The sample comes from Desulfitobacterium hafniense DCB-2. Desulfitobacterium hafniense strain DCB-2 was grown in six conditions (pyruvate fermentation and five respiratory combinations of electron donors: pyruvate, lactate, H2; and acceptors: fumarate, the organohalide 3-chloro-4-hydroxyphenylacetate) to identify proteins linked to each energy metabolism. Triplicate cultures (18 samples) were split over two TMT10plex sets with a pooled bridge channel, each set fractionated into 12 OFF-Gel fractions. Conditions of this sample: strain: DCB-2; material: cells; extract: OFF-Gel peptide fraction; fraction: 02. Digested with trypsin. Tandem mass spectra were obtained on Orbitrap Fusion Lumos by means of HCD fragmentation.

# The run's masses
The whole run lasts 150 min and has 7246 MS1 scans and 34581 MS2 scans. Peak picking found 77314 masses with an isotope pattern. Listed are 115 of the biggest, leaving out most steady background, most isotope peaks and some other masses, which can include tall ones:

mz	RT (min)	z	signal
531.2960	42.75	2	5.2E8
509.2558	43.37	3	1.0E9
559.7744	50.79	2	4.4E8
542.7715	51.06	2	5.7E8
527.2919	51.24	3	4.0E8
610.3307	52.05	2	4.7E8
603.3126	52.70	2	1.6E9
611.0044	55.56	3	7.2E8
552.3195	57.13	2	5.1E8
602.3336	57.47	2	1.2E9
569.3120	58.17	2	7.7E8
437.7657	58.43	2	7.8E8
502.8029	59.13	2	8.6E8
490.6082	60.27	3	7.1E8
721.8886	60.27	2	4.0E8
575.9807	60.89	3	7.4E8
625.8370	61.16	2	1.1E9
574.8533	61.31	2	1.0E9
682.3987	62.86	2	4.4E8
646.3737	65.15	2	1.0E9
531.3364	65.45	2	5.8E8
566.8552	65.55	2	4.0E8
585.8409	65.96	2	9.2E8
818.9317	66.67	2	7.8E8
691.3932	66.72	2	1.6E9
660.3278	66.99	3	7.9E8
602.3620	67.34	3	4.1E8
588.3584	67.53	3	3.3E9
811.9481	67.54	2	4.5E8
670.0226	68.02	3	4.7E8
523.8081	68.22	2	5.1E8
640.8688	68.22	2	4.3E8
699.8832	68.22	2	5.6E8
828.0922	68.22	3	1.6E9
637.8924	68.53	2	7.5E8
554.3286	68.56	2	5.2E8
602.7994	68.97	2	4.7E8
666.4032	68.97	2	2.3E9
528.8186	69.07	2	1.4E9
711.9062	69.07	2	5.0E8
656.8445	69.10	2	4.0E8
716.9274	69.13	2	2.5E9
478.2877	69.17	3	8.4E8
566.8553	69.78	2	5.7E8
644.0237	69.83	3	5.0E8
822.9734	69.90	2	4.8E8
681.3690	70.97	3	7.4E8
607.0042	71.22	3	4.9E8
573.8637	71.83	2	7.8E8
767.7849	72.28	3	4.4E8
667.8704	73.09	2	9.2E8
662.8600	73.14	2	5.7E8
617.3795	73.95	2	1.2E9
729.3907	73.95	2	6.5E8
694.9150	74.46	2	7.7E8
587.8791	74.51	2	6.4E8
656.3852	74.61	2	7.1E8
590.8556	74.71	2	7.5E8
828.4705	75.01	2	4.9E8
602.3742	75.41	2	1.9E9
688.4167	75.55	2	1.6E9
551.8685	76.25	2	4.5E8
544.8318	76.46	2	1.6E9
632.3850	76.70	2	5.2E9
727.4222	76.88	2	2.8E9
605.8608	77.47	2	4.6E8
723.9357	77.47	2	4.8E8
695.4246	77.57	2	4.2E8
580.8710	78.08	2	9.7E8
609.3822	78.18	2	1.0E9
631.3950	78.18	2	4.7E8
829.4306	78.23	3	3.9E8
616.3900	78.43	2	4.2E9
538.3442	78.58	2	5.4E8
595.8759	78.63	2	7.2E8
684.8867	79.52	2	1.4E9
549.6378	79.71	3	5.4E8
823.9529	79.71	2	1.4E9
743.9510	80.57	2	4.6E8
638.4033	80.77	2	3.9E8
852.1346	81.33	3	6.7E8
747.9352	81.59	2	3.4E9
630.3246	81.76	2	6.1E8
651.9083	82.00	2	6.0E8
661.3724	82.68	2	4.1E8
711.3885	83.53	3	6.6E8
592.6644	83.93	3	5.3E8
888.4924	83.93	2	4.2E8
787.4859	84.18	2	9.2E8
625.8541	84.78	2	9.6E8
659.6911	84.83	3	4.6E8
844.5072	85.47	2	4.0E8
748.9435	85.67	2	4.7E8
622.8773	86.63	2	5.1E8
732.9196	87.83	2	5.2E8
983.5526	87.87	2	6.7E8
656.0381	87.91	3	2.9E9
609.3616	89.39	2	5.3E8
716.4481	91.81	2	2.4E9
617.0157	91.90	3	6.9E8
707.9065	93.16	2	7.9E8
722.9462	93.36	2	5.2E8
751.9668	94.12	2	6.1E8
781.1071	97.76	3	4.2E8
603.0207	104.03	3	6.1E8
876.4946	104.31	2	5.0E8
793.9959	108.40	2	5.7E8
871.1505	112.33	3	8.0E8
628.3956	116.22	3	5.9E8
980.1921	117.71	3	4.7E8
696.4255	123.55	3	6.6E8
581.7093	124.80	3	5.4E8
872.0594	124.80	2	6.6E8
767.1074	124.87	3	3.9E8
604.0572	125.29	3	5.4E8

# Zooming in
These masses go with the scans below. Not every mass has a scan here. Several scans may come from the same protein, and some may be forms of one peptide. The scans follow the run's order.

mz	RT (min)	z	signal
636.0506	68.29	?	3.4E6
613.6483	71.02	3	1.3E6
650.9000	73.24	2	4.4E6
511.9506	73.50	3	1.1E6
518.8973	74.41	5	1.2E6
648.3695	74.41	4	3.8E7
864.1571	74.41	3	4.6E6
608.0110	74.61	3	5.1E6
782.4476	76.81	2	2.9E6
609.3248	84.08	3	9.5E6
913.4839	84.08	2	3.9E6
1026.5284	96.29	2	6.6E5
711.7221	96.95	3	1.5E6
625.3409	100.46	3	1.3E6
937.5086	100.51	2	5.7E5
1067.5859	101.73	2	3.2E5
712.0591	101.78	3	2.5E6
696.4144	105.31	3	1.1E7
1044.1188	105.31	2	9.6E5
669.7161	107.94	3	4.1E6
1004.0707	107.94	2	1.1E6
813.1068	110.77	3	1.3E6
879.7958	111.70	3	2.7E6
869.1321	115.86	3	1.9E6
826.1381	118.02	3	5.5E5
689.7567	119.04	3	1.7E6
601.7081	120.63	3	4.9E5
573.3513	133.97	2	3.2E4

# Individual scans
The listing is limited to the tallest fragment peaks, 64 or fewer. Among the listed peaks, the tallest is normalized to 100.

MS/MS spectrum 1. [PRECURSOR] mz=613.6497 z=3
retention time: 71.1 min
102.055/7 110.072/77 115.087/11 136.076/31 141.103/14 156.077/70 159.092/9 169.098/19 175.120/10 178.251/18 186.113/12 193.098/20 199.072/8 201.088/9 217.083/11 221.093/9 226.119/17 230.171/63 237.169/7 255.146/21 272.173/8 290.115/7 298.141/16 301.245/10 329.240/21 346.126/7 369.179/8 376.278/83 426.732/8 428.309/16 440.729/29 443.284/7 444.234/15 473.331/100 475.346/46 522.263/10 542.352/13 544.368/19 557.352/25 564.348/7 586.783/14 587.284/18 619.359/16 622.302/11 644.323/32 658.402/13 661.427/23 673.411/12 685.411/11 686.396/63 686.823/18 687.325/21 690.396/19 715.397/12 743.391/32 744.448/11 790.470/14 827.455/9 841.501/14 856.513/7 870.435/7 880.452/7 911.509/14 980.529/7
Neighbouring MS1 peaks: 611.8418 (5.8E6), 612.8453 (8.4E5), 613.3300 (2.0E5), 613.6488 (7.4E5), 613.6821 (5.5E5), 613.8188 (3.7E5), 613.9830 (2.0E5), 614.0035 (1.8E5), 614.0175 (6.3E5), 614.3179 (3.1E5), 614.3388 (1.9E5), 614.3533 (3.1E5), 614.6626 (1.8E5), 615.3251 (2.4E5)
Fragment assignments: 102.055 Imm-E | 110.072 Imm-H | 136.076 Imm-Y | 156.077 y1 | 230.171 intact tag | 255.146 y2 | 440.729 b6++ | 522.263 b7++ | 586.783 b8++ | 587.284 b8++ isotope | 622.302 b9++ | 644.323 b4 | 686.823 b10++ | 687.325 b10++ isotope | 715.397 a5 | 743.391 b5 | 880.452 b6
Top hit: [TMT6plex]-DQGNVHYEAELVVH
Posterior probability: 0.99
Source protein: Fumarylacetoacetate (FAA) hydrolase (Dhaf_1979, B8FRA4)

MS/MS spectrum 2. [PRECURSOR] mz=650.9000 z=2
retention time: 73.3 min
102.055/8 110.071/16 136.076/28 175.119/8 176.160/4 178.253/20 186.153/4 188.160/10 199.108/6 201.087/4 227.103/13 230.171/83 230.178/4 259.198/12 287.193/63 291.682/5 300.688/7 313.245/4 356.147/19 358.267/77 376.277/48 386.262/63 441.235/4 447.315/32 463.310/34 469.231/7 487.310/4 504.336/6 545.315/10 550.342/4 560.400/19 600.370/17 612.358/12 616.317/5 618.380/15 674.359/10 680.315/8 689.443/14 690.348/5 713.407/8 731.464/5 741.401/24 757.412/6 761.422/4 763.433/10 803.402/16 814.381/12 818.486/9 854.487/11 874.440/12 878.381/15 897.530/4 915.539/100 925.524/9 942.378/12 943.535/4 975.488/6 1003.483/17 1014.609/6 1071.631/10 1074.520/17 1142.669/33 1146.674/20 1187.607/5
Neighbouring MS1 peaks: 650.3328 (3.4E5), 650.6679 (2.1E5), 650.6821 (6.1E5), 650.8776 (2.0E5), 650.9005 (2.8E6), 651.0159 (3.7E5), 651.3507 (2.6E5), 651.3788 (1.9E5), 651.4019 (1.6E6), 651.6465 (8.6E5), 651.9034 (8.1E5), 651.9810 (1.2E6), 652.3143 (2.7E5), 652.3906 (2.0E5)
Fragment assignments: 102.055 Imm-E | 199.108 internal PE-CO | 227.103 internal PE | 230.171 intact tag | 259.198 a1 | 287.193 b1 | 356.147 internal PEE | 358.267 a2 | 376.277 y1 | 386.262 b2 | 447.315 y2 | 469.231 internal PEEI | 560.400 y3 | 612.358 b4 | 689.443 y4 | 713.407 a5 | 741.401 b5 | 818.486 y5 | 854.487 b6 | 897.530 y6-H2O | 915.539 y6 | 925.524 b7 | 1014.609 y7
Top hit: [TMT6plex]-GVPEEIAK[TMT6plex]
Posterior probability: 0.99
Source protein: Large ribosomal subunit protein uL16 (rplP, B8G1X3)

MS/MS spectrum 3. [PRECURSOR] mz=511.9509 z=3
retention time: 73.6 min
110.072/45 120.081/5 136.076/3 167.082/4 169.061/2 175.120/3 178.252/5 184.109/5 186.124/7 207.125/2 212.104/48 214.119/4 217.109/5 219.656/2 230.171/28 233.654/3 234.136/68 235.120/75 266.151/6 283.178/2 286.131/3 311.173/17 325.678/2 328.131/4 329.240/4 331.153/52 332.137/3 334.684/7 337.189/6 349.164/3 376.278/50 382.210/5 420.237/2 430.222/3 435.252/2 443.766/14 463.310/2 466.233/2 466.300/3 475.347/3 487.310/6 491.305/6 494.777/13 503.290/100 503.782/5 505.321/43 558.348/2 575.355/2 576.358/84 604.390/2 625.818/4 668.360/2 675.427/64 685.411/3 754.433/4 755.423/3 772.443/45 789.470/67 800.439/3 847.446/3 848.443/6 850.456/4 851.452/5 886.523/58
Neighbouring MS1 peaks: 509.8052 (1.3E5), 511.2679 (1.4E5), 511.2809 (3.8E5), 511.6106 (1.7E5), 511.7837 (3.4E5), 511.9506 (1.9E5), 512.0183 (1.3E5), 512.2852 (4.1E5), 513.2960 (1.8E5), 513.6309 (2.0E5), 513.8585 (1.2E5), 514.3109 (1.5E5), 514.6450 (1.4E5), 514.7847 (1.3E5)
Fragment assignments: 110.072 Imm-H | 120.081 Imm-F | 230.171 intact tag | 233.654 b2++ | 325.678 b4-H2O++ | 329.240 b1 | 334.684 b4++ | 376.278 y1 | 466.300 b2 | 491.305 y2 | 604.390 y3 | 668.360 b4
Top hit: [TMT6plex]-VHSDFDLDK[TMT6plex]
Posterior probability: 0.70
Not ruled out: something else [0.30]
Source protein: Putative sigma54 specific transcriptional regulator (Dhaf_4873, B8G0D1), if the peptide is right

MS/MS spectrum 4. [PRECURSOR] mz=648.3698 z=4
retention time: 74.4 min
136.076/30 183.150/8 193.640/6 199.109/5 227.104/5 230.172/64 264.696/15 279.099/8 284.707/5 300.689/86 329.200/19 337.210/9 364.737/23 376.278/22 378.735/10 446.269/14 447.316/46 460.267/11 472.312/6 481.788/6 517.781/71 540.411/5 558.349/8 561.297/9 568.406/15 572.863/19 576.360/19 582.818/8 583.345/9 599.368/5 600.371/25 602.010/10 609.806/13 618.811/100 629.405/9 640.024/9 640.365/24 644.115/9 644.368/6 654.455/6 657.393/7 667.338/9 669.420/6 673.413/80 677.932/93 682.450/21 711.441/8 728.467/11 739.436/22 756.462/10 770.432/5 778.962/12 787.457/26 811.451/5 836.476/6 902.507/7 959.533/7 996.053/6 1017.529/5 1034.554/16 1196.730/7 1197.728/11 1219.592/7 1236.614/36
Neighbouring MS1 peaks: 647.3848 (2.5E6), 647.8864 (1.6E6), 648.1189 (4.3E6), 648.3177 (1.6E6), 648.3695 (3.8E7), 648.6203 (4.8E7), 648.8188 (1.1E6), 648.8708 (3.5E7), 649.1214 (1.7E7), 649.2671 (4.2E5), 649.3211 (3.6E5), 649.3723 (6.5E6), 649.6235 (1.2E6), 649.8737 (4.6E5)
Fragment assignments: 136.076 Imm-Y | 193.640 b1++ | 199.109 internal PE-CO | 227.104 internal PE | 230.172 intact tag | 279.099 internal YD | 300.689 b3++ | 329.200 b4++ | 337.210 y4++ | 376.278 y1 | 378.735 b5++ | 447.316 y2 | 460.267 b6++ | 472.312 internal K[TMT6plex]N | 517.781 b7++ | 558.349 y3-H2O | 561.297 b8++ | 568.406 internal PLK[TMT6plex] | 572.863 y6++ | 576.360 y3 | 583.345 b3-NH3 | 600.371 b3 | 602.010 b12+++ | 609.806 b9-H2O++ | 618.811 b9++ | 629.405 y7++ | 640.024 b13+++ | 640.365 b4-NH3 | 644.115 precursor-NH3++++ | 644.368 precursor-NH3++++ isotope | 657.393 b4 | 667.338 b10++ | 669.420 y8-NH3++ | 673.413 y4 | 677.932 y8++ | 682.450 internal PLK[TMT6plex]N | 728.467 a5 | 739.436 b5-NH3 | 756.462 b5 | 770.432 y5-NH3 | 778.962 y10++ | 787.457 y5 | 836.476 y11++ | 902.507 b12++ | 959.533 b13++ | 996.053 y14++ | 1017.529 b7-NH3 | 1034.554 b7 | 1219.592 b9-NH3 | 1236.614 b9
Top hit: [TMT6plex]-RVDGVYDSDPLK[TMT6plex]NPEAK[TMT6plex]
Posterior probability: 0.99
Source protein: Uridylate kinase (pyrH, Q24UF9)

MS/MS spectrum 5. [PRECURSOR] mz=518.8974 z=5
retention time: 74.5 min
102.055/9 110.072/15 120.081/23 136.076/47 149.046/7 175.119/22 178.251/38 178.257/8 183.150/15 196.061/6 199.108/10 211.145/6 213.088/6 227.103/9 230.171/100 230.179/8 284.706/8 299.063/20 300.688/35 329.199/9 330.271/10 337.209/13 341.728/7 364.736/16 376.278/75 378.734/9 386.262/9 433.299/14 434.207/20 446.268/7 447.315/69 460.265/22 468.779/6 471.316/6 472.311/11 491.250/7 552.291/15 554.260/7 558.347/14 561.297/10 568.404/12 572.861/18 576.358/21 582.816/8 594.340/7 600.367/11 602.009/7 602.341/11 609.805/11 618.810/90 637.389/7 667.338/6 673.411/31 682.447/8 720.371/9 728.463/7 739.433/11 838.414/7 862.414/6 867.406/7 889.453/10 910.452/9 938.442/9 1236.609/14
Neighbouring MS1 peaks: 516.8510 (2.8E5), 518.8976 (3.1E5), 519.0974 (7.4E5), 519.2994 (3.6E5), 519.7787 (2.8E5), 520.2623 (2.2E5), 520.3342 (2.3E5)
Same neutral mass as scan 4, at another charge and at about the same time. Shared peaks include scan 4's b10++, b12+++, y1, y2, y3, y4, y4++ and y6++.
Fragment assignments: 102.055 Imm-E | 136.076 Imm-Y | 183.150 internal PL-CO | 199.108 internal PE-CO | 211.145 internal PL | 213.088 internal DP | 227.103 internal PE | 230.171 intact tag | 300.688 b3++ | 329.199 b4++ | 337.209 y4++ | 376.278 y1 | 378.734 b5++ | 447.315 y2 | 460.265 b6++ | 472.311 internal K[TMT6plex]N | 552.291 b8-H2O++ | 558.347 y3-H2O | 561.297 b8++ | 568.404 internal PLK[TMT6plex] | 572.861 y6++ | 576.358 y3 | 600.367 b3 | 602.009 b12+++ | 602.341 b12+++ isotope | 609.805 b9-H2O++ | 618.810 b9++ | 667.338 b10++ | 673.411 y4 | 682.447 internal PLK[TMT6plex]N | 739.433 b5-NH3 | 1236.609 b9
Top hit: [TMT6plex]-RVDGVYDSDPLK[TMT6plex]NPEAK[TMT6plex]
Posterior probability: 0.99
Source protein: Uridylate kinase (pyrH, Q24UF9)

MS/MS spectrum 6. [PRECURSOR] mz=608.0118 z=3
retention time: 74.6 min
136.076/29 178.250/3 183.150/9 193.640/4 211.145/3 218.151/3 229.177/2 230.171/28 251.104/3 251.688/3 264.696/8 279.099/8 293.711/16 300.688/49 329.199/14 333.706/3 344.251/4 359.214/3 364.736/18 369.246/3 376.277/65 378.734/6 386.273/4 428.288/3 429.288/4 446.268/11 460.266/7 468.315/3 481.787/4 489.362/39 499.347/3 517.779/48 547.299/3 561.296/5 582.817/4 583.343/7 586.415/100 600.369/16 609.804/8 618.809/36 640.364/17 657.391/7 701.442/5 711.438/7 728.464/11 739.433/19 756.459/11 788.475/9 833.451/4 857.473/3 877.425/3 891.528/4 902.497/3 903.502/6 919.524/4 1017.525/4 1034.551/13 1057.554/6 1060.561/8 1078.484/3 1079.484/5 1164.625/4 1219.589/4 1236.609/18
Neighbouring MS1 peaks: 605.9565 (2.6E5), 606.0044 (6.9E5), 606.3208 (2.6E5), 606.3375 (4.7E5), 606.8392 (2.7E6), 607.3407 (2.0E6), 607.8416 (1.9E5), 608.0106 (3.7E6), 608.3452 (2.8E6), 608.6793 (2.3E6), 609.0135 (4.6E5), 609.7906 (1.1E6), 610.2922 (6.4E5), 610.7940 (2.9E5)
Compared with scan 4, this peptide measures about 768.44 Da lighter. The peaks in common include that scan's b5++, b6++, b7, b7++, b8++, b9, b9++ and y1. Shifted by that mass, divided by the ion's charge: that scan's y8++ to 293.711 (y3++ here).
Fragment assignments: 136.076 Imm-Y | 183.150 internal PL-CO | 193.640 b1++ | 211.145 internal PL | 230.171 intact tag | 251.104 internal YD-CO | 279.099 internal YD | 293.711 y3++ | 300.688 b3++ | 329.199 b4++ | 376.277 y1 | 378.734 b5++ | 386.273 b1 | 460.266 b6++ | 468.315 b2-NH3 | 489.362 y2 | 517.779 b7++ | 561.296 b8++ | 583.343 b3-NH3 | 586.415 y3 | 600.369 b3 | 609.804 b9-H2O++ | 618.809 b9++ | 640.364 b4-NH3 | 657.391 b4 | 701.442 y4 | 728.464 a5 | 739.433 b5-NH3 | 756.459 b5 | 788.475 y5 | 891.528 a6 | 902.497 b6-NH3 | 903.502 y6 | 919.524 b6 | 1017.525 b7-NH3 | 1034.551 b7 | 1219.589 b9-NH3 | 1236.609 b9
Top hit: [TMT6plex]-RVDGVYDSDPLK[TMT6plex]
Posterior probability: 0.99
Source protein: Uridylate kinase (pyrH, Q24UF9)

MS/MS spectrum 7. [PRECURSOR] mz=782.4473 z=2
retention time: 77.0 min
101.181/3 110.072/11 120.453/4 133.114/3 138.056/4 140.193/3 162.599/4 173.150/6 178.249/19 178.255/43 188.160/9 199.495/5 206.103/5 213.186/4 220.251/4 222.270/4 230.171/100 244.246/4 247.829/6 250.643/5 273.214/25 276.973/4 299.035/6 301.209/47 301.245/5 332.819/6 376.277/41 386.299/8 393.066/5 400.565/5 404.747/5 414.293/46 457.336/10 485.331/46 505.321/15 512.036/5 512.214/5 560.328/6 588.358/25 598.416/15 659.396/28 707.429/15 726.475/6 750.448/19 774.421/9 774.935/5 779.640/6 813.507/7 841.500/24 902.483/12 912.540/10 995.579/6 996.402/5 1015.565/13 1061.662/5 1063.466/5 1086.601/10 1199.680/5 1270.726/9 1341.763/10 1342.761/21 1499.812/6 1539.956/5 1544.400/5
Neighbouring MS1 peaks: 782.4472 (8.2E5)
Fragment assignments: 230.171 intact tag | 273.214 a1 | 301.209 b1 | 376.277 y1 | 386.299 a2 | 414.293 b2 | 457.336 a3 | 485.331 b3 | 505.321 y2 | 588.358 y3-CH4SO | 598.416 b4 | 659.396 y4-CH4SO | 726.475 b5 | 750.448 precursor-CH4SO++ | 774.421 y5-CH4SO | 813.507 a6 | 841.500 b6 | 902.483 y6-CH4SO | 912.540 b7 | 995.579 b8-CH4SO | 1015.565 y7-CH4SO | 1086.601 y8-CH4SO
Top hit: [TMT6plex]-ALALQDAM[Oxidation]EK[TMT6plex]
Posterior probability: 0.99
Source protein: Uridylate kinase (pyrH, Q24UF9)

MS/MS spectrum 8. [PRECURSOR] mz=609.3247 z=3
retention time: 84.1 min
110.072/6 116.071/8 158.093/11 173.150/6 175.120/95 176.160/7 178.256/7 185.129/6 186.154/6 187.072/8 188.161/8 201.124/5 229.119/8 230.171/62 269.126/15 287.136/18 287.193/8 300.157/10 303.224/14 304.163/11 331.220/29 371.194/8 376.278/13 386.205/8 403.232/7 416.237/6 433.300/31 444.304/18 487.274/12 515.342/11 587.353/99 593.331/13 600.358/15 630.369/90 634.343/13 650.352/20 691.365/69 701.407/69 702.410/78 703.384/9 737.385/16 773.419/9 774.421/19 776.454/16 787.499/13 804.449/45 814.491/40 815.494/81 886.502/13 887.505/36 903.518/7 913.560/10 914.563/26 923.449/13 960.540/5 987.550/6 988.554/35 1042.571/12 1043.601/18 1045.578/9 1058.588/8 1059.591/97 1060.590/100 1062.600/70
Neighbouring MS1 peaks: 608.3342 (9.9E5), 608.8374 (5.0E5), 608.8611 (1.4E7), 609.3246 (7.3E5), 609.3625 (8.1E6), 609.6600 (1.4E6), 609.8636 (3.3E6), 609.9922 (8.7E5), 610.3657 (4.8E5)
Fragment assignments: 230.171 intact tag | 287.193 b1 | 376.278 y1 | 416.237 b2 | 433.300 y2 | 487.274 b3 | 593.331 y3 | 634.343 b4 | 650.352 y4 | 691.365 b5 | 737.385 y5 | 776.454 a6 | 804.449 b6 | 903.518 b7 | 923.449 y7 | 960.540 b8
Top hit: [TMT6plex]-GEAFGLVGESGC[Carbamidomethyl]GK[TMT6plex]
Posterior probability: 0.99
Source protein: Oligopeptide/dipeptide ABC transporter, ATPase subunit (Dhaf_0457, B8G201)

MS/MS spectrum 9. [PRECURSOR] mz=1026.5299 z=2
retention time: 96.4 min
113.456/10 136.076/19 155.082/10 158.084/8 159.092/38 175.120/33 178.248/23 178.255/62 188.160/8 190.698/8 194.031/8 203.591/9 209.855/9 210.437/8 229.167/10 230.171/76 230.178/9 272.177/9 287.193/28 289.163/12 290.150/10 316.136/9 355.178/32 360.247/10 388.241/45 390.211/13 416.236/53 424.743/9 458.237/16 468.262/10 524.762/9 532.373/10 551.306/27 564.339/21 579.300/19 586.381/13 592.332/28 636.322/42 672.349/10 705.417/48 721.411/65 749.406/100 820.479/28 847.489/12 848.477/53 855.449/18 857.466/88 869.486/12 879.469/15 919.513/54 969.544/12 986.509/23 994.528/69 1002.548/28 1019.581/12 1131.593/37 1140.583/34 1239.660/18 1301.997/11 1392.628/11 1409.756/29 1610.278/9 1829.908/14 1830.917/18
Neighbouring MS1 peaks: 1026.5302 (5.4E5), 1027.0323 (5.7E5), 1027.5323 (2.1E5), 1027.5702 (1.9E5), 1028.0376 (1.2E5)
Fragment assignments: 136.076 Imm-Y | 159.092 Imm-W | 175.120 y1 | 230.171 intact tag | 287.193 b1 | 289.163 y2 | 355.178 internal PAW | 388.241 a2 | 390.211 y3 | 416.236 b2 | 468.262 internal PAWI | 551.306 a3 | 579.300 b3 | 636.322 b4 | 672.349 y5-NH3 | 721.411 a5 | 749.406 b5 | 820.479 a6 | 848.477 b6 | 857.466 y7 | 919.513 b7 | 986.509 y8 | 994.528 precursor-CH4SO++ | 1002.548 b8-CH4SO | 1131.593 b9-CH4SO | 1140.583 y10-CH4SO | 1239.660 y11-CH4SO | 1409.756 y13-CH4SO
Top hit: [TMT6plex]-GEYGLVAM[Oxidation]EPAWITNR
Posterior probability: 0.99
Source protein: Large ribosomal subunit protein uL16 (rplP, B8G1X3)

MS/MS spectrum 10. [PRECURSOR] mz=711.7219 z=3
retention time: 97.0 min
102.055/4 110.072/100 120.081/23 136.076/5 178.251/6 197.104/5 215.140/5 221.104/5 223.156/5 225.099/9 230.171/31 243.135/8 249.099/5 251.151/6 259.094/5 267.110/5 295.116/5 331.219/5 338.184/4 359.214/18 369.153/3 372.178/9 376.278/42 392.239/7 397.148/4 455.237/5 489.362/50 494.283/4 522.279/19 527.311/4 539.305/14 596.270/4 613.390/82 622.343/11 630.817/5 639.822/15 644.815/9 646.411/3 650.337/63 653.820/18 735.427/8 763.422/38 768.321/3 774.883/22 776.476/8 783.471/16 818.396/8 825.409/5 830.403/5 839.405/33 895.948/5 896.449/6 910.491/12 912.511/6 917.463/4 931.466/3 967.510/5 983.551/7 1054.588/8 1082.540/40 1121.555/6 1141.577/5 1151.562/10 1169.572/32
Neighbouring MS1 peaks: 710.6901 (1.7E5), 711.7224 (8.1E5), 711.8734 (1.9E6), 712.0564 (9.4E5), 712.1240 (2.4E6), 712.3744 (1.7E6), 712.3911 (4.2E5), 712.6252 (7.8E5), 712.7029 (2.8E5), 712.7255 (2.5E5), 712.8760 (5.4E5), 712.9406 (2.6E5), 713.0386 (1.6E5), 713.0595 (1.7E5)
Fragment assignments: 102.055 Imm-E | 110.072 Imm-H | 120.081 Imm-F | 230.171 intact tag | 376.278 y1 | 776.476 y5 | 818.396 b5 | 917.463 b6 | 1121.555 b8
Top hit: [TMT6plex]-ADIC[Carbamidomethyl]EVFGVHGLETK[TMT6plex]
Posterior probability: 0.30
Not ruled out: something else [0.70]
Source protein: Probable transaldolase (tal, B8FZ81), if the peptide is right

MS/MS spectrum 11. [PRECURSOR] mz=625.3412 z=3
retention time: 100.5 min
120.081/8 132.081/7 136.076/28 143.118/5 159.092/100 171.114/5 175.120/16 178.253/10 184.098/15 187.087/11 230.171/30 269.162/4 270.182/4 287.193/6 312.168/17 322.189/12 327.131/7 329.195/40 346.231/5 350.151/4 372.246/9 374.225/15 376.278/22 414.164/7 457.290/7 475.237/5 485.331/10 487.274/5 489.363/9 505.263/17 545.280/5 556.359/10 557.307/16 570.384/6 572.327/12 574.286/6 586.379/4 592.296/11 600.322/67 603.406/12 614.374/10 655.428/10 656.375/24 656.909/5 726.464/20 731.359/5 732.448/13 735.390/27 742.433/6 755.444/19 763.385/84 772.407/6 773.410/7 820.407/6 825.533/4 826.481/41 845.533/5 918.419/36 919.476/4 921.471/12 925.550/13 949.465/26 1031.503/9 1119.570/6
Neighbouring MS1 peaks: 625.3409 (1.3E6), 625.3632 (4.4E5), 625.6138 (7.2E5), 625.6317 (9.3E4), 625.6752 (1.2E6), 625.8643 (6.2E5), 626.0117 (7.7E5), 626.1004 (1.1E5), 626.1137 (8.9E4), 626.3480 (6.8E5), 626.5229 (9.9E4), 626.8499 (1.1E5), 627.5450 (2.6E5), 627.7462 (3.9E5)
Fragment assignments: 136.076 Imm-Y | 143.118 internal VA-CO | 159.092 Imm-W | 171.114 internal VA | 175.120 y1 | 230.171 intact tag | 270.182 internal VAV | 287.193 b1 | 312.168 y3-NH3 | 329.195 y3 | 346.231 a2 | 350.151 internal YW | 374.225 b2 | 557.307 y4 | 572.327 a4 | 600.322 b4 | 656.375 y5 | 735.390 a5 | 755.444 y6 | 763.385 b5 | 773.410 b11++ | 826.481 y7 | 921.471 a6 | 925.550 y8 | 949.465 b6 | 1119.570 b8
Top hit: [TMT6plex]-GSPEYWVAVVK[Succinyl]PGR
Posterior probability: 0.90
Source protein: Large ribosomal subunit protein uL16 (rplP, B8G1X3)

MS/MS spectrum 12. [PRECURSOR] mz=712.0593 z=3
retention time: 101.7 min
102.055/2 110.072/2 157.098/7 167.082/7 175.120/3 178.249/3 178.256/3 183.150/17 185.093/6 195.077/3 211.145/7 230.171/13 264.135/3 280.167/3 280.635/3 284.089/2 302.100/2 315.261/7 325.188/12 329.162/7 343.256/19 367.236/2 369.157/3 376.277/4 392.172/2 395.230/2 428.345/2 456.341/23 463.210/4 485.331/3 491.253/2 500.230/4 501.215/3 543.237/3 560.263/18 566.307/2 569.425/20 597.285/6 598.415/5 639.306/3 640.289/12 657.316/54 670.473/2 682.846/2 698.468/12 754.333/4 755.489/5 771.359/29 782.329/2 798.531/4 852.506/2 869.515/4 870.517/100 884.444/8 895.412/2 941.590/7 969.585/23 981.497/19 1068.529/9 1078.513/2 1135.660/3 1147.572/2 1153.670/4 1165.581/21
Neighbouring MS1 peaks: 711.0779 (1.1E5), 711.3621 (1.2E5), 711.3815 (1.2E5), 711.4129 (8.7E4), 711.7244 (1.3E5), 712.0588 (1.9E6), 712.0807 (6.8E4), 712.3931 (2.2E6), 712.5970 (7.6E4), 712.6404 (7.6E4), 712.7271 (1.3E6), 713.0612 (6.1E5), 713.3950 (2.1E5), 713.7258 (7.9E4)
Fragment assignments: 102.055 Imm-E | 157.098 internal PS-CO | 167.082 internal PS-H2O | 175.120 y1 | 183.150 internal PI-CO | 185.093 internal PS | 211.145 internal PI | 230.171 intact tag | 280.635 y5++ | 284.089 internal EGD-H2O | 302.100 internal EGD | 315.261 a1 | 325.188 internal PIN | 329.162 y6++ | 343.256 b1 | 392.172 y3 | 395.230 internal PSPI | 428.345 a2 | 456.341 b2 | 463.210 y4 | 491.253 y9++ | 543.237 y5-NH3 | 560.263 y5 | 569.425 b3 | 640.289 y6-NH3 | 657.316 y6 | 670.473 a4 | 698.468 b4 | 754.333 y7-NH3 | 755.489 b5 | 771.359 y7 | 852.506 b6-H2O | 870.517 b6 | 884.444 y8 | 941.590 a7 | 969.585 b7 | 981.497 y9 | 1068.529 y10 | 1135.660 b9-H2O | 1147.572 y11-H2O | 1153.670 b9 | 1165.581 y11
Top hit: [TMT6plex]-IILEGDVPSPINPPAGC[Carbamidomethyl]R
Posterior probability: 0.99
Source protein: Oligopeptide/dipeptide ABC transporter, ATPase subunit (Dhaf_0457, B8G201)

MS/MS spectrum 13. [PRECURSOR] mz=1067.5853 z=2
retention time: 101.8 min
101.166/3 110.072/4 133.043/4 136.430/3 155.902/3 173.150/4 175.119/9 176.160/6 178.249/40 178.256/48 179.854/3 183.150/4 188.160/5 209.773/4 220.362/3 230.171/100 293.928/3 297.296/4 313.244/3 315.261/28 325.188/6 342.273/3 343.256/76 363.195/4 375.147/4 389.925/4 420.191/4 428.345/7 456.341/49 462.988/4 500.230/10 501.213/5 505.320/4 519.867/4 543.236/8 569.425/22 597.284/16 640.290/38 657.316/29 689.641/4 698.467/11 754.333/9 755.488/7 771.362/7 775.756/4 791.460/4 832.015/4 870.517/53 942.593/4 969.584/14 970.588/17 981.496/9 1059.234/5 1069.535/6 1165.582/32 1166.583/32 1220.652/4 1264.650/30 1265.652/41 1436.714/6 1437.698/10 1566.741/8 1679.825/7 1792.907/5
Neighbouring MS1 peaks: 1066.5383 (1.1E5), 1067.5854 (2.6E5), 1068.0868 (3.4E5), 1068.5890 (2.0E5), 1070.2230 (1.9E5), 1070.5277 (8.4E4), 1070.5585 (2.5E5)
The same neutral mass as scan 12, at another charge and at about the same time. Recurring here: scan 12's b5, b6, b7, y1, y6, y7, y9 and y11.
Fragment assignments: 133.043 Imm-C(cam) | 175.119 y1 | 230.171 intact tag | 315.261 a1 | 325.188 internal PIN | 343.256 b1 | 375.147 y3-NH3 | 428.345 a2 | 456.341 b2 | 543.236 y5-NH3 | 569.425 b3 | 640.290 y6-NH3 | 657.316 y6 | 698.467 b4 | 754.333 y7-NH3 | 755.488 b5 | 771.362 y7 | 870.517 b6 | 969.584 b7 | 970.588 b7 isotope | 981.496 y9 | 1165.582 y11 | 1166.583 y11 isotope | 1264.650 y12 | 1265.652 y12 isotope
Top hit: [TMT6plex]-IILEGDVPSPINPPAGC[Carbamidomethyl]R
Posterior probability: 0.99
Source protein: Oligopeptide/dipeptide ABC transporter, ATPase subunit (Dhaf_0457, B8G201)

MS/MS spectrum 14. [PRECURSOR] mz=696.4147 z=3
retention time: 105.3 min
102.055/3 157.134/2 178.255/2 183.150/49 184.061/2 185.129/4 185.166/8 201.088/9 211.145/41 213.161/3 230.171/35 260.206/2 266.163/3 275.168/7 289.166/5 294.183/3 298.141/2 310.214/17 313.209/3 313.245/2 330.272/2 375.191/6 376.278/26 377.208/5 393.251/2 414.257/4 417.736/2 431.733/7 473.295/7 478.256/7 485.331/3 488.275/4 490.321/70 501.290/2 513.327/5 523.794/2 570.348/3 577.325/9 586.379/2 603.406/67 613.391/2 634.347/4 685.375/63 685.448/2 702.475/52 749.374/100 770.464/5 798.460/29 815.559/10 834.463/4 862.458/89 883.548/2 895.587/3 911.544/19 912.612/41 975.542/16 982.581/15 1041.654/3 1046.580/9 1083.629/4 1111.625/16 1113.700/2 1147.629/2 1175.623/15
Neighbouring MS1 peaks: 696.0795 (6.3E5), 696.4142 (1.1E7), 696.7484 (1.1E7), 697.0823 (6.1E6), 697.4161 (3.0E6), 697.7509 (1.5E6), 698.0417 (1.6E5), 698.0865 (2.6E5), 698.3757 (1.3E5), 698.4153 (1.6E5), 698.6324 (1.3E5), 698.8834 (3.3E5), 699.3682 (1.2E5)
Fragment assignments: 102.055 Imm-E | 157.134 internal IA-CO | 183.150 internal PI-CO | 185.129 internal IA | 185.166 internal IV-CO | 201.088 internal AE | 211.145 internal PI | 213.161 internal IV | 230.171 intact tag | 298.141 internal AEP | 310.214 internal PIV | 376.278 y1 | 377.208 b1 | 414.257 b2-CH4SO | 473.295 y2-NH3 | 478.256 b2 | 490.321 y2 | 513.327 b3-CH4SO | 570.348 b4-CH4SO | 577.325 b3 | 586.379 y3-NH3 | 603.406 y3 | 613.391 y9++ | 634.347 b4 | 685.375 b5-CH4SO | 685.448 y4-NH3 | 702.475 y4 | 749.374 b5 | 798.460 b6-CH4SO | 815.559 y5 | 834.463 a6 | 862.458 b6 | 895.587 y6-NH3 | 911.544 b7-CH4SO | 912.612 y6 | 975.542 b7 | 982.581 b8-CH4SO | 1041.654 y7 | 1046.580 b8 | 1111.625 b9-CH4SO | 1147.629 a9 | 1175.623 b9
Top hit: [TMT6plex]-M[Oxidation]TVGDIIAEPIVINK[TMT6plex]
Posterior probability: 0.99
Source protein: Oligopeptide/dipeptide ABC transporter, ATPase subunit (Dhaf_0457, B8G201)

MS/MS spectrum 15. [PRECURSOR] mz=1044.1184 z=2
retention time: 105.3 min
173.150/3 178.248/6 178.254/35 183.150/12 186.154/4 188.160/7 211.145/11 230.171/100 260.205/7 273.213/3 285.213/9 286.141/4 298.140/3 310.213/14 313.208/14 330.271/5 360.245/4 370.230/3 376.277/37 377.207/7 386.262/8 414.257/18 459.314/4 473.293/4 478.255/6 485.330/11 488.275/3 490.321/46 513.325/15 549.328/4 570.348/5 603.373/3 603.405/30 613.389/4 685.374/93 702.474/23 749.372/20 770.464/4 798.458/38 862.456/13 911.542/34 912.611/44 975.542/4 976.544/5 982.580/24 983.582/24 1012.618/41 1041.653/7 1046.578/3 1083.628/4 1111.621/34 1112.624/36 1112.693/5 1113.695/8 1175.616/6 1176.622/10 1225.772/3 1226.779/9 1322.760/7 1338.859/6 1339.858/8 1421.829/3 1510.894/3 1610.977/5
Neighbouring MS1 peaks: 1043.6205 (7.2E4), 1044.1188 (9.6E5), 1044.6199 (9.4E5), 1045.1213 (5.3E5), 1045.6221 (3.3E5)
Same neutral mass as scan 14, at another charge and at about the same time. The peaks in common include that scan's b9, y1, y2, y3, y4, y6, y7 and y9++.
Fragment assignments: 230.171 intact tag | 286.141 internal GDI | 298.140 internal AEP | 310.213 internal PIV | 376.277 y1 | 377.207 b1 | 414.257 b2-CH4SO | 473.293 y2-NH3 | 478.255 b2 | 490.321 y2 | 513.325 b3-CH4SO | 549.328 a3 | 570.348 b4-CH4SO | 603.405 y3 | 613.389 y9++ | 685.374 b5-CH4SO | 702.474 y4 | 749.372 b5 | 798.458 b6-CH4SO | 862.456 b6 | 911.542 b7-CH4SO | 912.611 y6 | 975.542 b7 | 976.544 b7 isotope | 982.580 b8-CH4SO | 983.582 b8-CH4SO isotope | 1041.653 y7 | 1046.578 b8 | 1111.621 b9-CH4SO | 1112.624 b9-CH4SO isotope | 1112.693 y8 | 1175.616 b9 | 1225.772 y9 | 1338.859 y10 | 1339.858 y10 isotope
Top hit: [TMT6plex]-M[Oxidation]TVGDIIAEPIVINK[TMT6plex]
Posterior probability: 0.99
Source protein: Oligopeptide/dipeptide ABC transporter, ATPase subunit (Dhaf_0457, B8G201)

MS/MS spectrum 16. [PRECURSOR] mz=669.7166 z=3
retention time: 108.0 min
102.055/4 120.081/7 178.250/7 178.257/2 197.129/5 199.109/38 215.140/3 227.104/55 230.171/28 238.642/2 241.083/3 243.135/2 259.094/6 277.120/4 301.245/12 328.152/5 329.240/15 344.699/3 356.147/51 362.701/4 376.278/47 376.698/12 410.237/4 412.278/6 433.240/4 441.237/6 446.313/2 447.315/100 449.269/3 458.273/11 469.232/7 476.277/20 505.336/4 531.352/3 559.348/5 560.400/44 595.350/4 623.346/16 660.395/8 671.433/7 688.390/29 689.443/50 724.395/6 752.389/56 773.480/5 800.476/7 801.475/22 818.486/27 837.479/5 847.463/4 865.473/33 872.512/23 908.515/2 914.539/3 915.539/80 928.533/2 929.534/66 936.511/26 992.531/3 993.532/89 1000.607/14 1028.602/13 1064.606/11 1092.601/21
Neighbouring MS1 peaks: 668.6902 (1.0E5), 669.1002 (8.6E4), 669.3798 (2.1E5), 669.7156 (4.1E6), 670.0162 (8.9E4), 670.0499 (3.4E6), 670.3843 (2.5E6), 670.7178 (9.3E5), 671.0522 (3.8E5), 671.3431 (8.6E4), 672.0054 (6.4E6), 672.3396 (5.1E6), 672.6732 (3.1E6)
Relative to scan 2, the neutral mass is about 706.34 Da heavier. Shared peaks include scan 2's y1, y2, y3, y4, y5 and y6. Moved by the same mass: scan 2's b1 to 993.532 (b7 here), b2 to 1092.601 (b8 here).
Fragment assignments: 102.055 Imm-E | 120.081 Imm-F | 197.129 internal VP | 199.109 internal PE-CO | 215.140 internal EL-CO | 227.104 internal PE | 230.171 intact tag | 241.083 internal EE-H2O | 243.135 internal EL | 259.094 internal EE | 277.120 internal FE | 301.245 a1 | 329.240 b1 | 356.147 internal PEE | 376.278 y1 | 412.278 b2-CH4SO | 447.315 y2 | 449.269 y6-H2O++ | 458.273 y6++ | 469.232 internal PEEI | 476.277 b2 | 559.348 b3-CH4SO | 560.400 y3 | 595.350 a3 | 623.346 b3 | 671.433 y4-H2O | 688.390 b4-CH4SO | 689.443 y4 | 724.395 a4 | 752.389 b4 | 800.476 y5-H2O | 801.475 b5-CH4SO | 818.486 y5 | 837.479 a5 | 847.463 b5-H2O | 865.473 b5 | 872.512 b6-CH4SO | 908.515 a6 | 915.539 y6 | 929.534 b7-CH4SO | 936.511 b6 | 993.532 b7 | 1028.602 b8-CH4SO | 1064.606 a8 | 1092.601 b8
Top hit: [TMT6plex]-VM[Oxidation]FELAGVPEEIAK[TMT6plex]
Posterior probability: 0.99
Source protein: Large ribosomal subunit protein uL16 (rplP, B8G1X3)

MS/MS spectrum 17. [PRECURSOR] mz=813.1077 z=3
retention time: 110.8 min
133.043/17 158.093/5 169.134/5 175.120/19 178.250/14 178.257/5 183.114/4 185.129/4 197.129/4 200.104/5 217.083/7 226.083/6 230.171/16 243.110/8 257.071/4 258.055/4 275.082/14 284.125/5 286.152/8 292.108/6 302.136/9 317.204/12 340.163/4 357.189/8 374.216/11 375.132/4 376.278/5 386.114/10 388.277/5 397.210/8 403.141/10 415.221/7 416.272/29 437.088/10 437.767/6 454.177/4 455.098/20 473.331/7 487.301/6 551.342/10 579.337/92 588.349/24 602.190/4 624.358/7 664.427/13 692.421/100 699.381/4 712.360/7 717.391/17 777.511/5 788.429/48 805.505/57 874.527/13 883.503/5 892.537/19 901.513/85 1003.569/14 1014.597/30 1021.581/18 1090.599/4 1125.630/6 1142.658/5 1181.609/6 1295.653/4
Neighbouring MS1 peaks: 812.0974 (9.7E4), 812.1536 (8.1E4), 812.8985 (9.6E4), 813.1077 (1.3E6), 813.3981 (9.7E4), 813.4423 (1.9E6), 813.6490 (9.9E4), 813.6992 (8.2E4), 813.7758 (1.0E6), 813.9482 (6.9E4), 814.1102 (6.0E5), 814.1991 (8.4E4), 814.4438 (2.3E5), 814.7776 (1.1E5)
Fragment assignments: 133.043 Imm-C(cam) | 158.093 y1-NH3 | 175.120 y1 | 185.129 internal IA | 200.104 internal AQ | 217.083 internal SE | 230.171 intact tag | 243.110 internal NQ | 275.082 internal C[Carbamidomethyl]N | 284.125 internal AET-H2O | 286.152 y2-NH3 | 302.136 internal AET | 317.204 b1 | 357.189 y3-NH3 | 374.216 y3 | 388.277 a2 | 403.141 internal C[Carbamidomethyl]NQ | 415.221 internal IAET | 416.272 b2 | 487.301 y4 | 551.342 a3 | 579.337 b3 | 588.349 y5 | 664.427 a4 | 692.421 b4 | 699.381 y6-H2O | 717.391 y6 | 777.511 a5 | 788.429 y7 | 805.505 b5 | 874.527 b6-H2O | 883.503 y8-H2O | 892.537 b6 | 901.513 y8 | 1003.569 b7-H2O | 1014.597 y9 | 1021.581 b7 | 1125.630 y10-NH3 | 1142.658 y10 | 1181.609 b8 | 1295.653 b9
Top hit: [TMT6plex]-SVYIISEC[Carbamidomethyl]NQIIAETIAQR
Posterior probability: 0.99
Source protein: DUF2179 domain-containing protein (Dhaf_2267, B8FST7)

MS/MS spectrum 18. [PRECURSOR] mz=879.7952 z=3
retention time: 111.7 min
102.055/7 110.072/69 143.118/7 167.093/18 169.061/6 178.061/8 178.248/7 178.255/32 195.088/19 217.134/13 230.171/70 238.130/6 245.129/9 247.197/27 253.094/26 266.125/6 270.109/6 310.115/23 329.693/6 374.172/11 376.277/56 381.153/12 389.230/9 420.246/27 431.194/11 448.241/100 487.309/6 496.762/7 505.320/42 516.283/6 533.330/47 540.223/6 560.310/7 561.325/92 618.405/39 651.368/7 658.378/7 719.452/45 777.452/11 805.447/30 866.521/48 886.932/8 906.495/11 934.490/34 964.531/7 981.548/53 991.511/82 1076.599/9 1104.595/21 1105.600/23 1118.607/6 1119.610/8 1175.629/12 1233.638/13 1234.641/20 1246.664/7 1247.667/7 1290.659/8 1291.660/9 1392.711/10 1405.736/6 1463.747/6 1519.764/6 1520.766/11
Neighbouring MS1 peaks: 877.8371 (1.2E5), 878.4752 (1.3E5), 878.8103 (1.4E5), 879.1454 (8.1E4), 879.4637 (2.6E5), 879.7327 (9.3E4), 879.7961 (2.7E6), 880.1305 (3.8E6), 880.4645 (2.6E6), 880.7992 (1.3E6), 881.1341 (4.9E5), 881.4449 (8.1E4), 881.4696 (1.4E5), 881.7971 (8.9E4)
Fragment assignments: 102.055 Imm-E | 110.072 Imm-H | 167.093 internal GH-CO | 195.088 internal GH | 217.134 internal PF-CO | 230.171 intact tag | 245.129 internal PF | 253.094 internal HD | 266.125 internal AGH | 310.115 internal GHD | 374.172 internal PFE | 376.277 y1 | 381.153 internal AGHD | 420.246 a1 | 431.194 internal PFEG | 448.241 b1 | 487.309 y2-H2O | 505.320 y2 | 533.330 a2 | 561.325 b2 | 618.405 y3 | 658.378 b3 | 719.452 y4 | 777.452 a4 | 805.447 b4 | 866.521 y5 | 906.495 a5 | 934.490 b5 | 964.531 y6-NH3 | 981.548 y6 | 991.511 b6 | 1076.599 a7 | 1104.595 b7 | 1105.600 b7 isotope | 1118.607 y7 | 1175.629 y8 | 1233.638 b8 | 1234.641 b8 isotope | 1246.664 y9 | 1247.667 y9 isotope | 1290.659 b9 | 1291.660 b9 isotope | 1519.764 b12
Top hit: [TMT6plex]-W[Dioxidation]LPFEGLEGTAGHDFTLEK[TMT6plex]
Posterior probability: 0.90
Source protein: Fumarylacetoacetate (FAA) hydrolase (Dhaf_1979, B8FRA4)

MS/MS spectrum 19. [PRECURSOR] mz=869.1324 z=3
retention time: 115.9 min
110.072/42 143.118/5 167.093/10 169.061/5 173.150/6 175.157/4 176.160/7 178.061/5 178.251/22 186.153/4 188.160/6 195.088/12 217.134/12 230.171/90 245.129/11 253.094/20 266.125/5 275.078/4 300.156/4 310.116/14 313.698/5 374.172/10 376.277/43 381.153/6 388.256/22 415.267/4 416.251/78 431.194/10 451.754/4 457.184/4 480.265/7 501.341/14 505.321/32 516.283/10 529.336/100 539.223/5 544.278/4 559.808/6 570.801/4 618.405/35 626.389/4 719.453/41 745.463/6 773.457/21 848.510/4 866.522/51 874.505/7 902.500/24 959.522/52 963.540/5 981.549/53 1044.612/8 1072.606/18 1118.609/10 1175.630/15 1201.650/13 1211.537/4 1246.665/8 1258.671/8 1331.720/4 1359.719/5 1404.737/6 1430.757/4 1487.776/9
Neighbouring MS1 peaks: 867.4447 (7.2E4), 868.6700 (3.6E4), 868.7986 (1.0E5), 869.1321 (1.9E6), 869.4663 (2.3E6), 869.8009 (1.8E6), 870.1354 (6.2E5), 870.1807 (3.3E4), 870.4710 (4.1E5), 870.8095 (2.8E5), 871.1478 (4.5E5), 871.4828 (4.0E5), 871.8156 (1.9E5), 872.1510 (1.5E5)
Compared with scan 18, the neutral mass is about 31.99 Da lighter. The peaks in common include scan 18's y2, y3, y4, y5, y6, y7, y8 and y9. Moved by the same mass: that scan's b1 to 416.251, b2 to 529.336, b3 to 626.389, b4 to 773.457, b5 to 902.500.
Fragment assignments: 110.072 Imm-H | 167.093 internal GH-CO | 195.088 internal GH | 217.134 internal PF-CO | 230.171 intact tag | 245.129 internal PF | 253.094 internal HD | 266.125 internal AGH | 300.156 internal EGL | 310.116 internal GHD | 374.172 internal PFE | 376.277 y1 | 381.153 internal AGHD | 388.256 a1 | 416.251 b1 | 431.194 internal PFEG | 457.184 internal GHDF | 501.341 a2 | 505.321 y2 | 529.336 b2 | 544.278 internal PFEGL | 559.808 y7++ | 618.405 y3 | 626.389 b3 | 719.453 y4 | 745.463 a4 | 773.457 b4 | 848.510 y5-H2O | 866.522 y5 | 874.505 a5 | 902.500 b5 | 959.522 b6 | 963.540 y6-H2O | 981.549 y6 | 1044.612 a7 | 1072.606 b7 | 1118.609 y7 | 1175.630 y8 | 1201.650 b8 | 1246.665 y9 | 1258.671 b9 | 1331.720 a10 | 1359.719 b10 | 1404.737 y11 | 1430.757 b11 | 1487.776 b12
Top hit: [TMT6plex]-WLPFEGLEGTAGHDFTLEK[TMT6plex]
Posterior probability: 0.99
Source protein: Fumarylacetoacetate (FAA) hydrolase (Dhaf_1979, B8FRA4)

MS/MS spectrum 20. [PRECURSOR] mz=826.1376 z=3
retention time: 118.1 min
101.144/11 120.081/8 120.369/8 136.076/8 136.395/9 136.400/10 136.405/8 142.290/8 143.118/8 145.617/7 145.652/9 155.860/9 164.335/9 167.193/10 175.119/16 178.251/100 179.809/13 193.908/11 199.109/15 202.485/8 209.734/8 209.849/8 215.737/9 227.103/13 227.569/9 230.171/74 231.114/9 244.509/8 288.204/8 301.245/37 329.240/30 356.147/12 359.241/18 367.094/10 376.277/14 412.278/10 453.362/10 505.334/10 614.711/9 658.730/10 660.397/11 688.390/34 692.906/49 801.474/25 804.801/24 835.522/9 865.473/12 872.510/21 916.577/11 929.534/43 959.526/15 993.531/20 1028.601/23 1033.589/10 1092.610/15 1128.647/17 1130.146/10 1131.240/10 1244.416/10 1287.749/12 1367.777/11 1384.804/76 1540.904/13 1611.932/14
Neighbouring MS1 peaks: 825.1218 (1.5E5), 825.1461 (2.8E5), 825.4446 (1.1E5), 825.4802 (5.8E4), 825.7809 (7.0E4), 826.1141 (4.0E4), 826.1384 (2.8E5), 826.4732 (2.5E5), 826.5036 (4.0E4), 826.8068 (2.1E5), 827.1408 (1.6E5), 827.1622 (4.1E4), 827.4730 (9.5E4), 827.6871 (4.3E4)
Relative to scan 16, the neutral mass is about 469.26 Da heavier. Shared peaks include that scan's b1, b5 and b7. Moved by the same mass, divided by the ion's charge: that scan's y2 to 916.577 (y6 here), y5 to 1287.749 (y9 here), y6 to 1384.804 (y10 here), y6++ to 692.906 (y10++ here).
Fragment assignments: 120.081 Imm-F | 175.119 y1 | 230.171 intact tag | 288.204 y2 | 301.245 a1 | 329.240 b1 | 356.147 internal PEE | 359.241 y3 | 412.278 b2-CH4SO | 688.390 b4-CH4SO | 692.906 y10++ | 801.474 b5-CH4SO | 804.801 precursor-CH4SO+++ | 865.473 b5 | 872.510 b6-CH4SO | 916.577 y6 | 929.534 b7-CH4SO | 993.531 b7 | 1028.601 b8-CH4SO | 1287.749 y9 | 1367.777 y10-NH3 | 1384.804 y10 | 1540.904 y12 | 1611.932 y13
Top hit: [TMT6plex]-VM[Oxidation]FELAGVPEEIAK[TMT6plex]EALR
Posterior probability: 0.99
Source protein: Large ribosomal subunit protein uL16 (rplP, B8G1X3)

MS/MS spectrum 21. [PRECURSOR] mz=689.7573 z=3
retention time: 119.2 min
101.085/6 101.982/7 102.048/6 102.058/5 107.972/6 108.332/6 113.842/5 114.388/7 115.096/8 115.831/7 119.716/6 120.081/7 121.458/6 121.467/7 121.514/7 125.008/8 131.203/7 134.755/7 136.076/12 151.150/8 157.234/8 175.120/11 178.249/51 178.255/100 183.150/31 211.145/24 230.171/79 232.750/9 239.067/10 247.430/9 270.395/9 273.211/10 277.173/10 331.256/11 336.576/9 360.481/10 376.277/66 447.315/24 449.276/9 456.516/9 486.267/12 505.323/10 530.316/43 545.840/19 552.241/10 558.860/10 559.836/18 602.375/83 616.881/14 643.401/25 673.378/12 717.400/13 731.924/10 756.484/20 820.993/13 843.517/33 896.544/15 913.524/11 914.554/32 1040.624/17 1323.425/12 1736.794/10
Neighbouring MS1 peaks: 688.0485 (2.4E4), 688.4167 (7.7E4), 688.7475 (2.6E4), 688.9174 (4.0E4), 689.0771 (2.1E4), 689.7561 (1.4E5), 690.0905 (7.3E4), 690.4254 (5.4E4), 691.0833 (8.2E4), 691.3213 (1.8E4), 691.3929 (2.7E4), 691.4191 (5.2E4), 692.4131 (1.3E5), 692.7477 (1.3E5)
Fragment assignments: 230.171 intact tag | 376.277 y1 | 505.323 y2 | 530.316 b3 | 602.375 y3 | 643.401 b4 | 717.400 y4 | 756.484 b5 | 843.517 b6 | 896.544 b7-H2O | 914.554 b7 | 1040.624 y7
Top hit: [TMT6plex]-TQALLSAIPIIDPEK[TMT6plex]
Posterior probability: 0.99
Source protein: Oligopeptide/dipeptide ABC transporter, ATPase subunit (Dhaf_0457, B8G201)

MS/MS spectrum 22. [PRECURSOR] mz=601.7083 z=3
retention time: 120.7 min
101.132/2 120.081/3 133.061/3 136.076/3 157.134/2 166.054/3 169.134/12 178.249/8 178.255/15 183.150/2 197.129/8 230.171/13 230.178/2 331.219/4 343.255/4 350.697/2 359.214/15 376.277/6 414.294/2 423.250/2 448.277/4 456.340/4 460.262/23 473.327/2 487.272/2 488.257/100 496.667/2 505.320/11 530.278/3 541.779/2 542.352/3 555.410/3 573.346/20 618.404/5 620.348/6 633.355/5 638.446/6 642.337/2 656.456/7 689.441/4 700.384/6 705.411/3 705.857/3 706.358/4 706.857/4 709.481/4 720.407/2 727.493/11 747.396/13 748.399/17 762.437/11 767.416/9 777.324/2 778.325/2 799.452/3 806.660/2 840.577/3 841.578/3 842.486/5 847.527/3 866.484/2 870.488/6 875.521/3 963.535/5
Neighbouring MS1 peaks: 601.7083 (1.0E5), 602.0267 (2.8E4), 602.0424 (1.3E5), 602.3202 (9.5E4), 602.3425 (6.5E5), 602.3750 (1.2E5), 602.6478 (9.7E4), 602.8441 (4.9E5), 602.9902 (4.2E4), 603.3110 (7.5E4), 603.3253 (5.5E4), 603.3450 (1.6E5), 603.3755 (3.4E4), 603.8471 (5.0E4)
Fragment assignments: 120.081 Imm-F | 230.171 intact tag | 343.255 b1 | 376.277 y1 | 456.340 b2 | 505.320 y2 | 555.410 b3 | 620.348 y3 | 638.446 b4-H2O | 656.456 b4 | 709.481 b5-H2O | 727.493 b5 | 767.416 y4 | 840.577 b6 | 866.484 y5 | 963.535 y6
Top hit: [TMT6plex]-LLVTAIPVFDEK[TMT6plex]
Posterior probability: 0.99
Source protein: Putative sigma54 specific transcriptional regulator (Dhaf_4873, B8G0D1)

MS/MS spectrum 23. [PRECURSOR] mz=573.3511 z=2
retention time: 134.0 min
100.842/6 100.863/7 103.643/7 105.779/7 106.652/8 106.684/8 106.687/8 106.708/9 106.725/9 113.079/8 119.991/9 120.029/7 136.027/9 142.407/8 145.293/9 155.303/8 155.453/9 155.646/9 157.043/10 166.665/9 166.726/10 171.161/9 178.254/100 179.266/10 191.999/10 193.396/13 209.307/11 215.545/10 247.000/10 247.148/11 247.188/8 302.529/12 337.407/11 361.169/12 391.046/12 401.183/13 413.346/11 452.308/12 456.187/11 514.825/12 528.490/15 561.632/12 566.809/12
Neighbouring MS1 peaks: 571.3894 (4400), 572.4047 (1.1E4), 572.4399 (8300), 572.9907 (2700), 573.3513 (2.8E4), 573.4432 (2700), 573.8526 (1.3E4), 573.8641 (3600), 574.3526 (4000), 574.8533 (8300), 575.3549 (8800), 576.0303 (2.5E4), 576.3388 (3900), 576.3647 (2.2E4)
Fragment assignments: none made
Top hit: none found

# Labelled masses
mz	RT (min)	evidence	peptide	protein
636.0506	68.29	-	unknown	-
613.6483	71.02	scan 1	[TMT6plex]-DQGNVHYEAELVVH	Fumarylacetoacetate (FAA) hydrolase (B8FRA4)
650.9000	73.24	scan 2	[TMT6plex]-GVPEEIAK[TMT6plex]	rplP
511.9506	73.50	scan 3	[TMT6plex]-VHSDFDLDK[TMT6plex] (uncertain)	Putative sigma54 specific transcriptional regulator (B8G0D1), if the peptide is right
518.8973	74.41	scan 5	[TMT6plex]-RVDGVYDSDPLK[TMT6plex]NPEAK[TMT6plex]	pyrH
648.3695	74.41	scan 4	[TMT6plex]-RVDGVYDSDPLK[TMT6plex]NPEAK[TMT6plex]	pyrH
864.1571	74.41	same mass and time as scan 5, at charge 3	[TMT6plex]-RVDGVYDSDPLK[TMT6plex]NPEAK[TMT6plex]	pyrH
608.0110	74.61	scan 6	[TMT6plex]-RVDGVYDSDPLK[TMT6plex]	pyrH
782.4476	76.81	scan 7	[TMT6plex]-ALALQDAM[Oxidation]EK[TMT6plex]	pyrH
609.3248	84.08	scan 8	[TMT6plex]-GEAFGLVGESGC[Carbamidomethyl]GK[TMT6plex]	Oligopeptide/dipeptide ABC transporter, ATPase subunit (B8G201)
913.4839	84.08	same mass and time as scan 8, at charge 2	[TMT6plex]-GEAFGLVGESGC[Carbamidomethyl]GK[TMT6plex]	Oligopeptide/dipeptide ABC transporter, ATPase subunit (B8G201)
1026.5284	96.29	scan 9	[TMT6plex]-GEYGLVAM[Oxidation]EPAWITNR	rplP
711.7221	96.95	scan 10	[TMT6plex]-ADIC[Carbamidomethyl]EVFGVHGLETK[TMT6plex] (only a guess)	tal, if the peptide is right
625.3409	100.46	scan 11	[TMT6plex]-GSPEYWVAVVK[Succinyl]PGR	rplP
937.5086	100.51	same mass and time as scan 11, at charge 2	[TMT6plex]-GSPEYWVAVVK[Succinyl]PGR	rplP
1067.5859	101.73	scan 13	[TMT6plex]-IILEGDVPSPINPPAGC[Carbamidomethyl]R	Oligopeptide/dipeptide ABC transporter, ATPase subunit (B8G201)
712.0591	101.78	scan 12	[TMT6plex]-IILEGDVPSPINPPAGC[Carbamidomethyl]R	Oligopeptide/dipeptide ABC transporter, ATPase subunit (B8G201)
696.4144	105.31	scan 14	[TMT6plex]-M[Oxidation]TVGDIIAEPIVINK[TMT6plex]	Oligopeptide/dipeptide ABC transporter, ATPase subunit (B8G201)
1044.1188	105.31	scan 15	[TMT6plex]-M[Oxidation]TVGDIIAEPIVINK[TMT6plex]	Oligopeptide/dipeptide ABC transporter, ATPase subunit (B8G201)
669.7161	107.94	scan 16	[TMT6plex]-VM[Oxidation]FELAGVPEEIAK[TMT6plex]	rplP
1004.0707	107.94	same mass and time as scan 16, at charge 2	[TMT6plex]-VM[Oxidation]FELAGVPEEIAK[TMT6plex]	rplP
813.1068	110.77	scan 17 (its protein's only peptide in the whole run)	[TMT6plex]-SVYIISEC[Carbamidomethyl]NQIIAETIAQR	DUF2179 domain-containing protein (B8FST7) (rests on one peptide)
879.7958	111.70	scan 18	[TMT6plex]-W[Dioxidation]LPFEGLEGTAGHDFTLEK[TMT6plex]	Fumarylacetoacetate (FAA) hydrolase (B8FRA4)
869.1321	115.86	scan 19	[TMT6plex]-WLPFEGLEGTAGHDFTLEK[TMT6plex]	Fumarylacetoacetate (FAA) hydrolase (B8FRA4)
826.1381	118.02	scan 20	[TMT6plex]-VM[Oxidation]FELAGVPEEIAK[TMT6plex]EALR	rplP
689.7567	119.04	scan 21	[TMT6plex]-TQALLSAIPIIDPEK[TMT6plex]	Oligopeptide/dipeptide ABC transporter, ATPase subunit (B8G201)
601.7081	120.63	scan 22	[TMT6plex]-LLVTAIPVFDEK[TMT6plex]	Putative sigma54 specific transcriptional regulator (B8G0D1)
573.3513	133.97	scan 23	unknown	-

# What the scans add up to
- Scans 1, 18 and 19: 2 peptides of Fumarylacetoacetate (FAA) hydrolase (Dhaf_1979, B8FRA4). These scans cover residues 50-63 and 118-136 of its 205 residues.
- Scans 2, 9, 11, 16 and 20: 5 peptides of Large ribosomal subunit protein uL16 (rplP, B8G1X3). These scans cover residues 30-45 and 88-119 of its 145 residues.
- Scans 4, 5, 6 and 7: 3 peptides of Uridylate kinase (pyrH, Q24UF9). These scans cover residues 85-94 and 163-179 of its 240 residues.
- Scans 8, 12, 13, 14, 15 and 21: 4 peptides of Oligopeptide/dipeptide ABC transporter, ATPase subunit (Dhaf_0457, B8G201). These scans cover residues 41-54, 109-123, 251-265 and 270-287 of its 321 residues.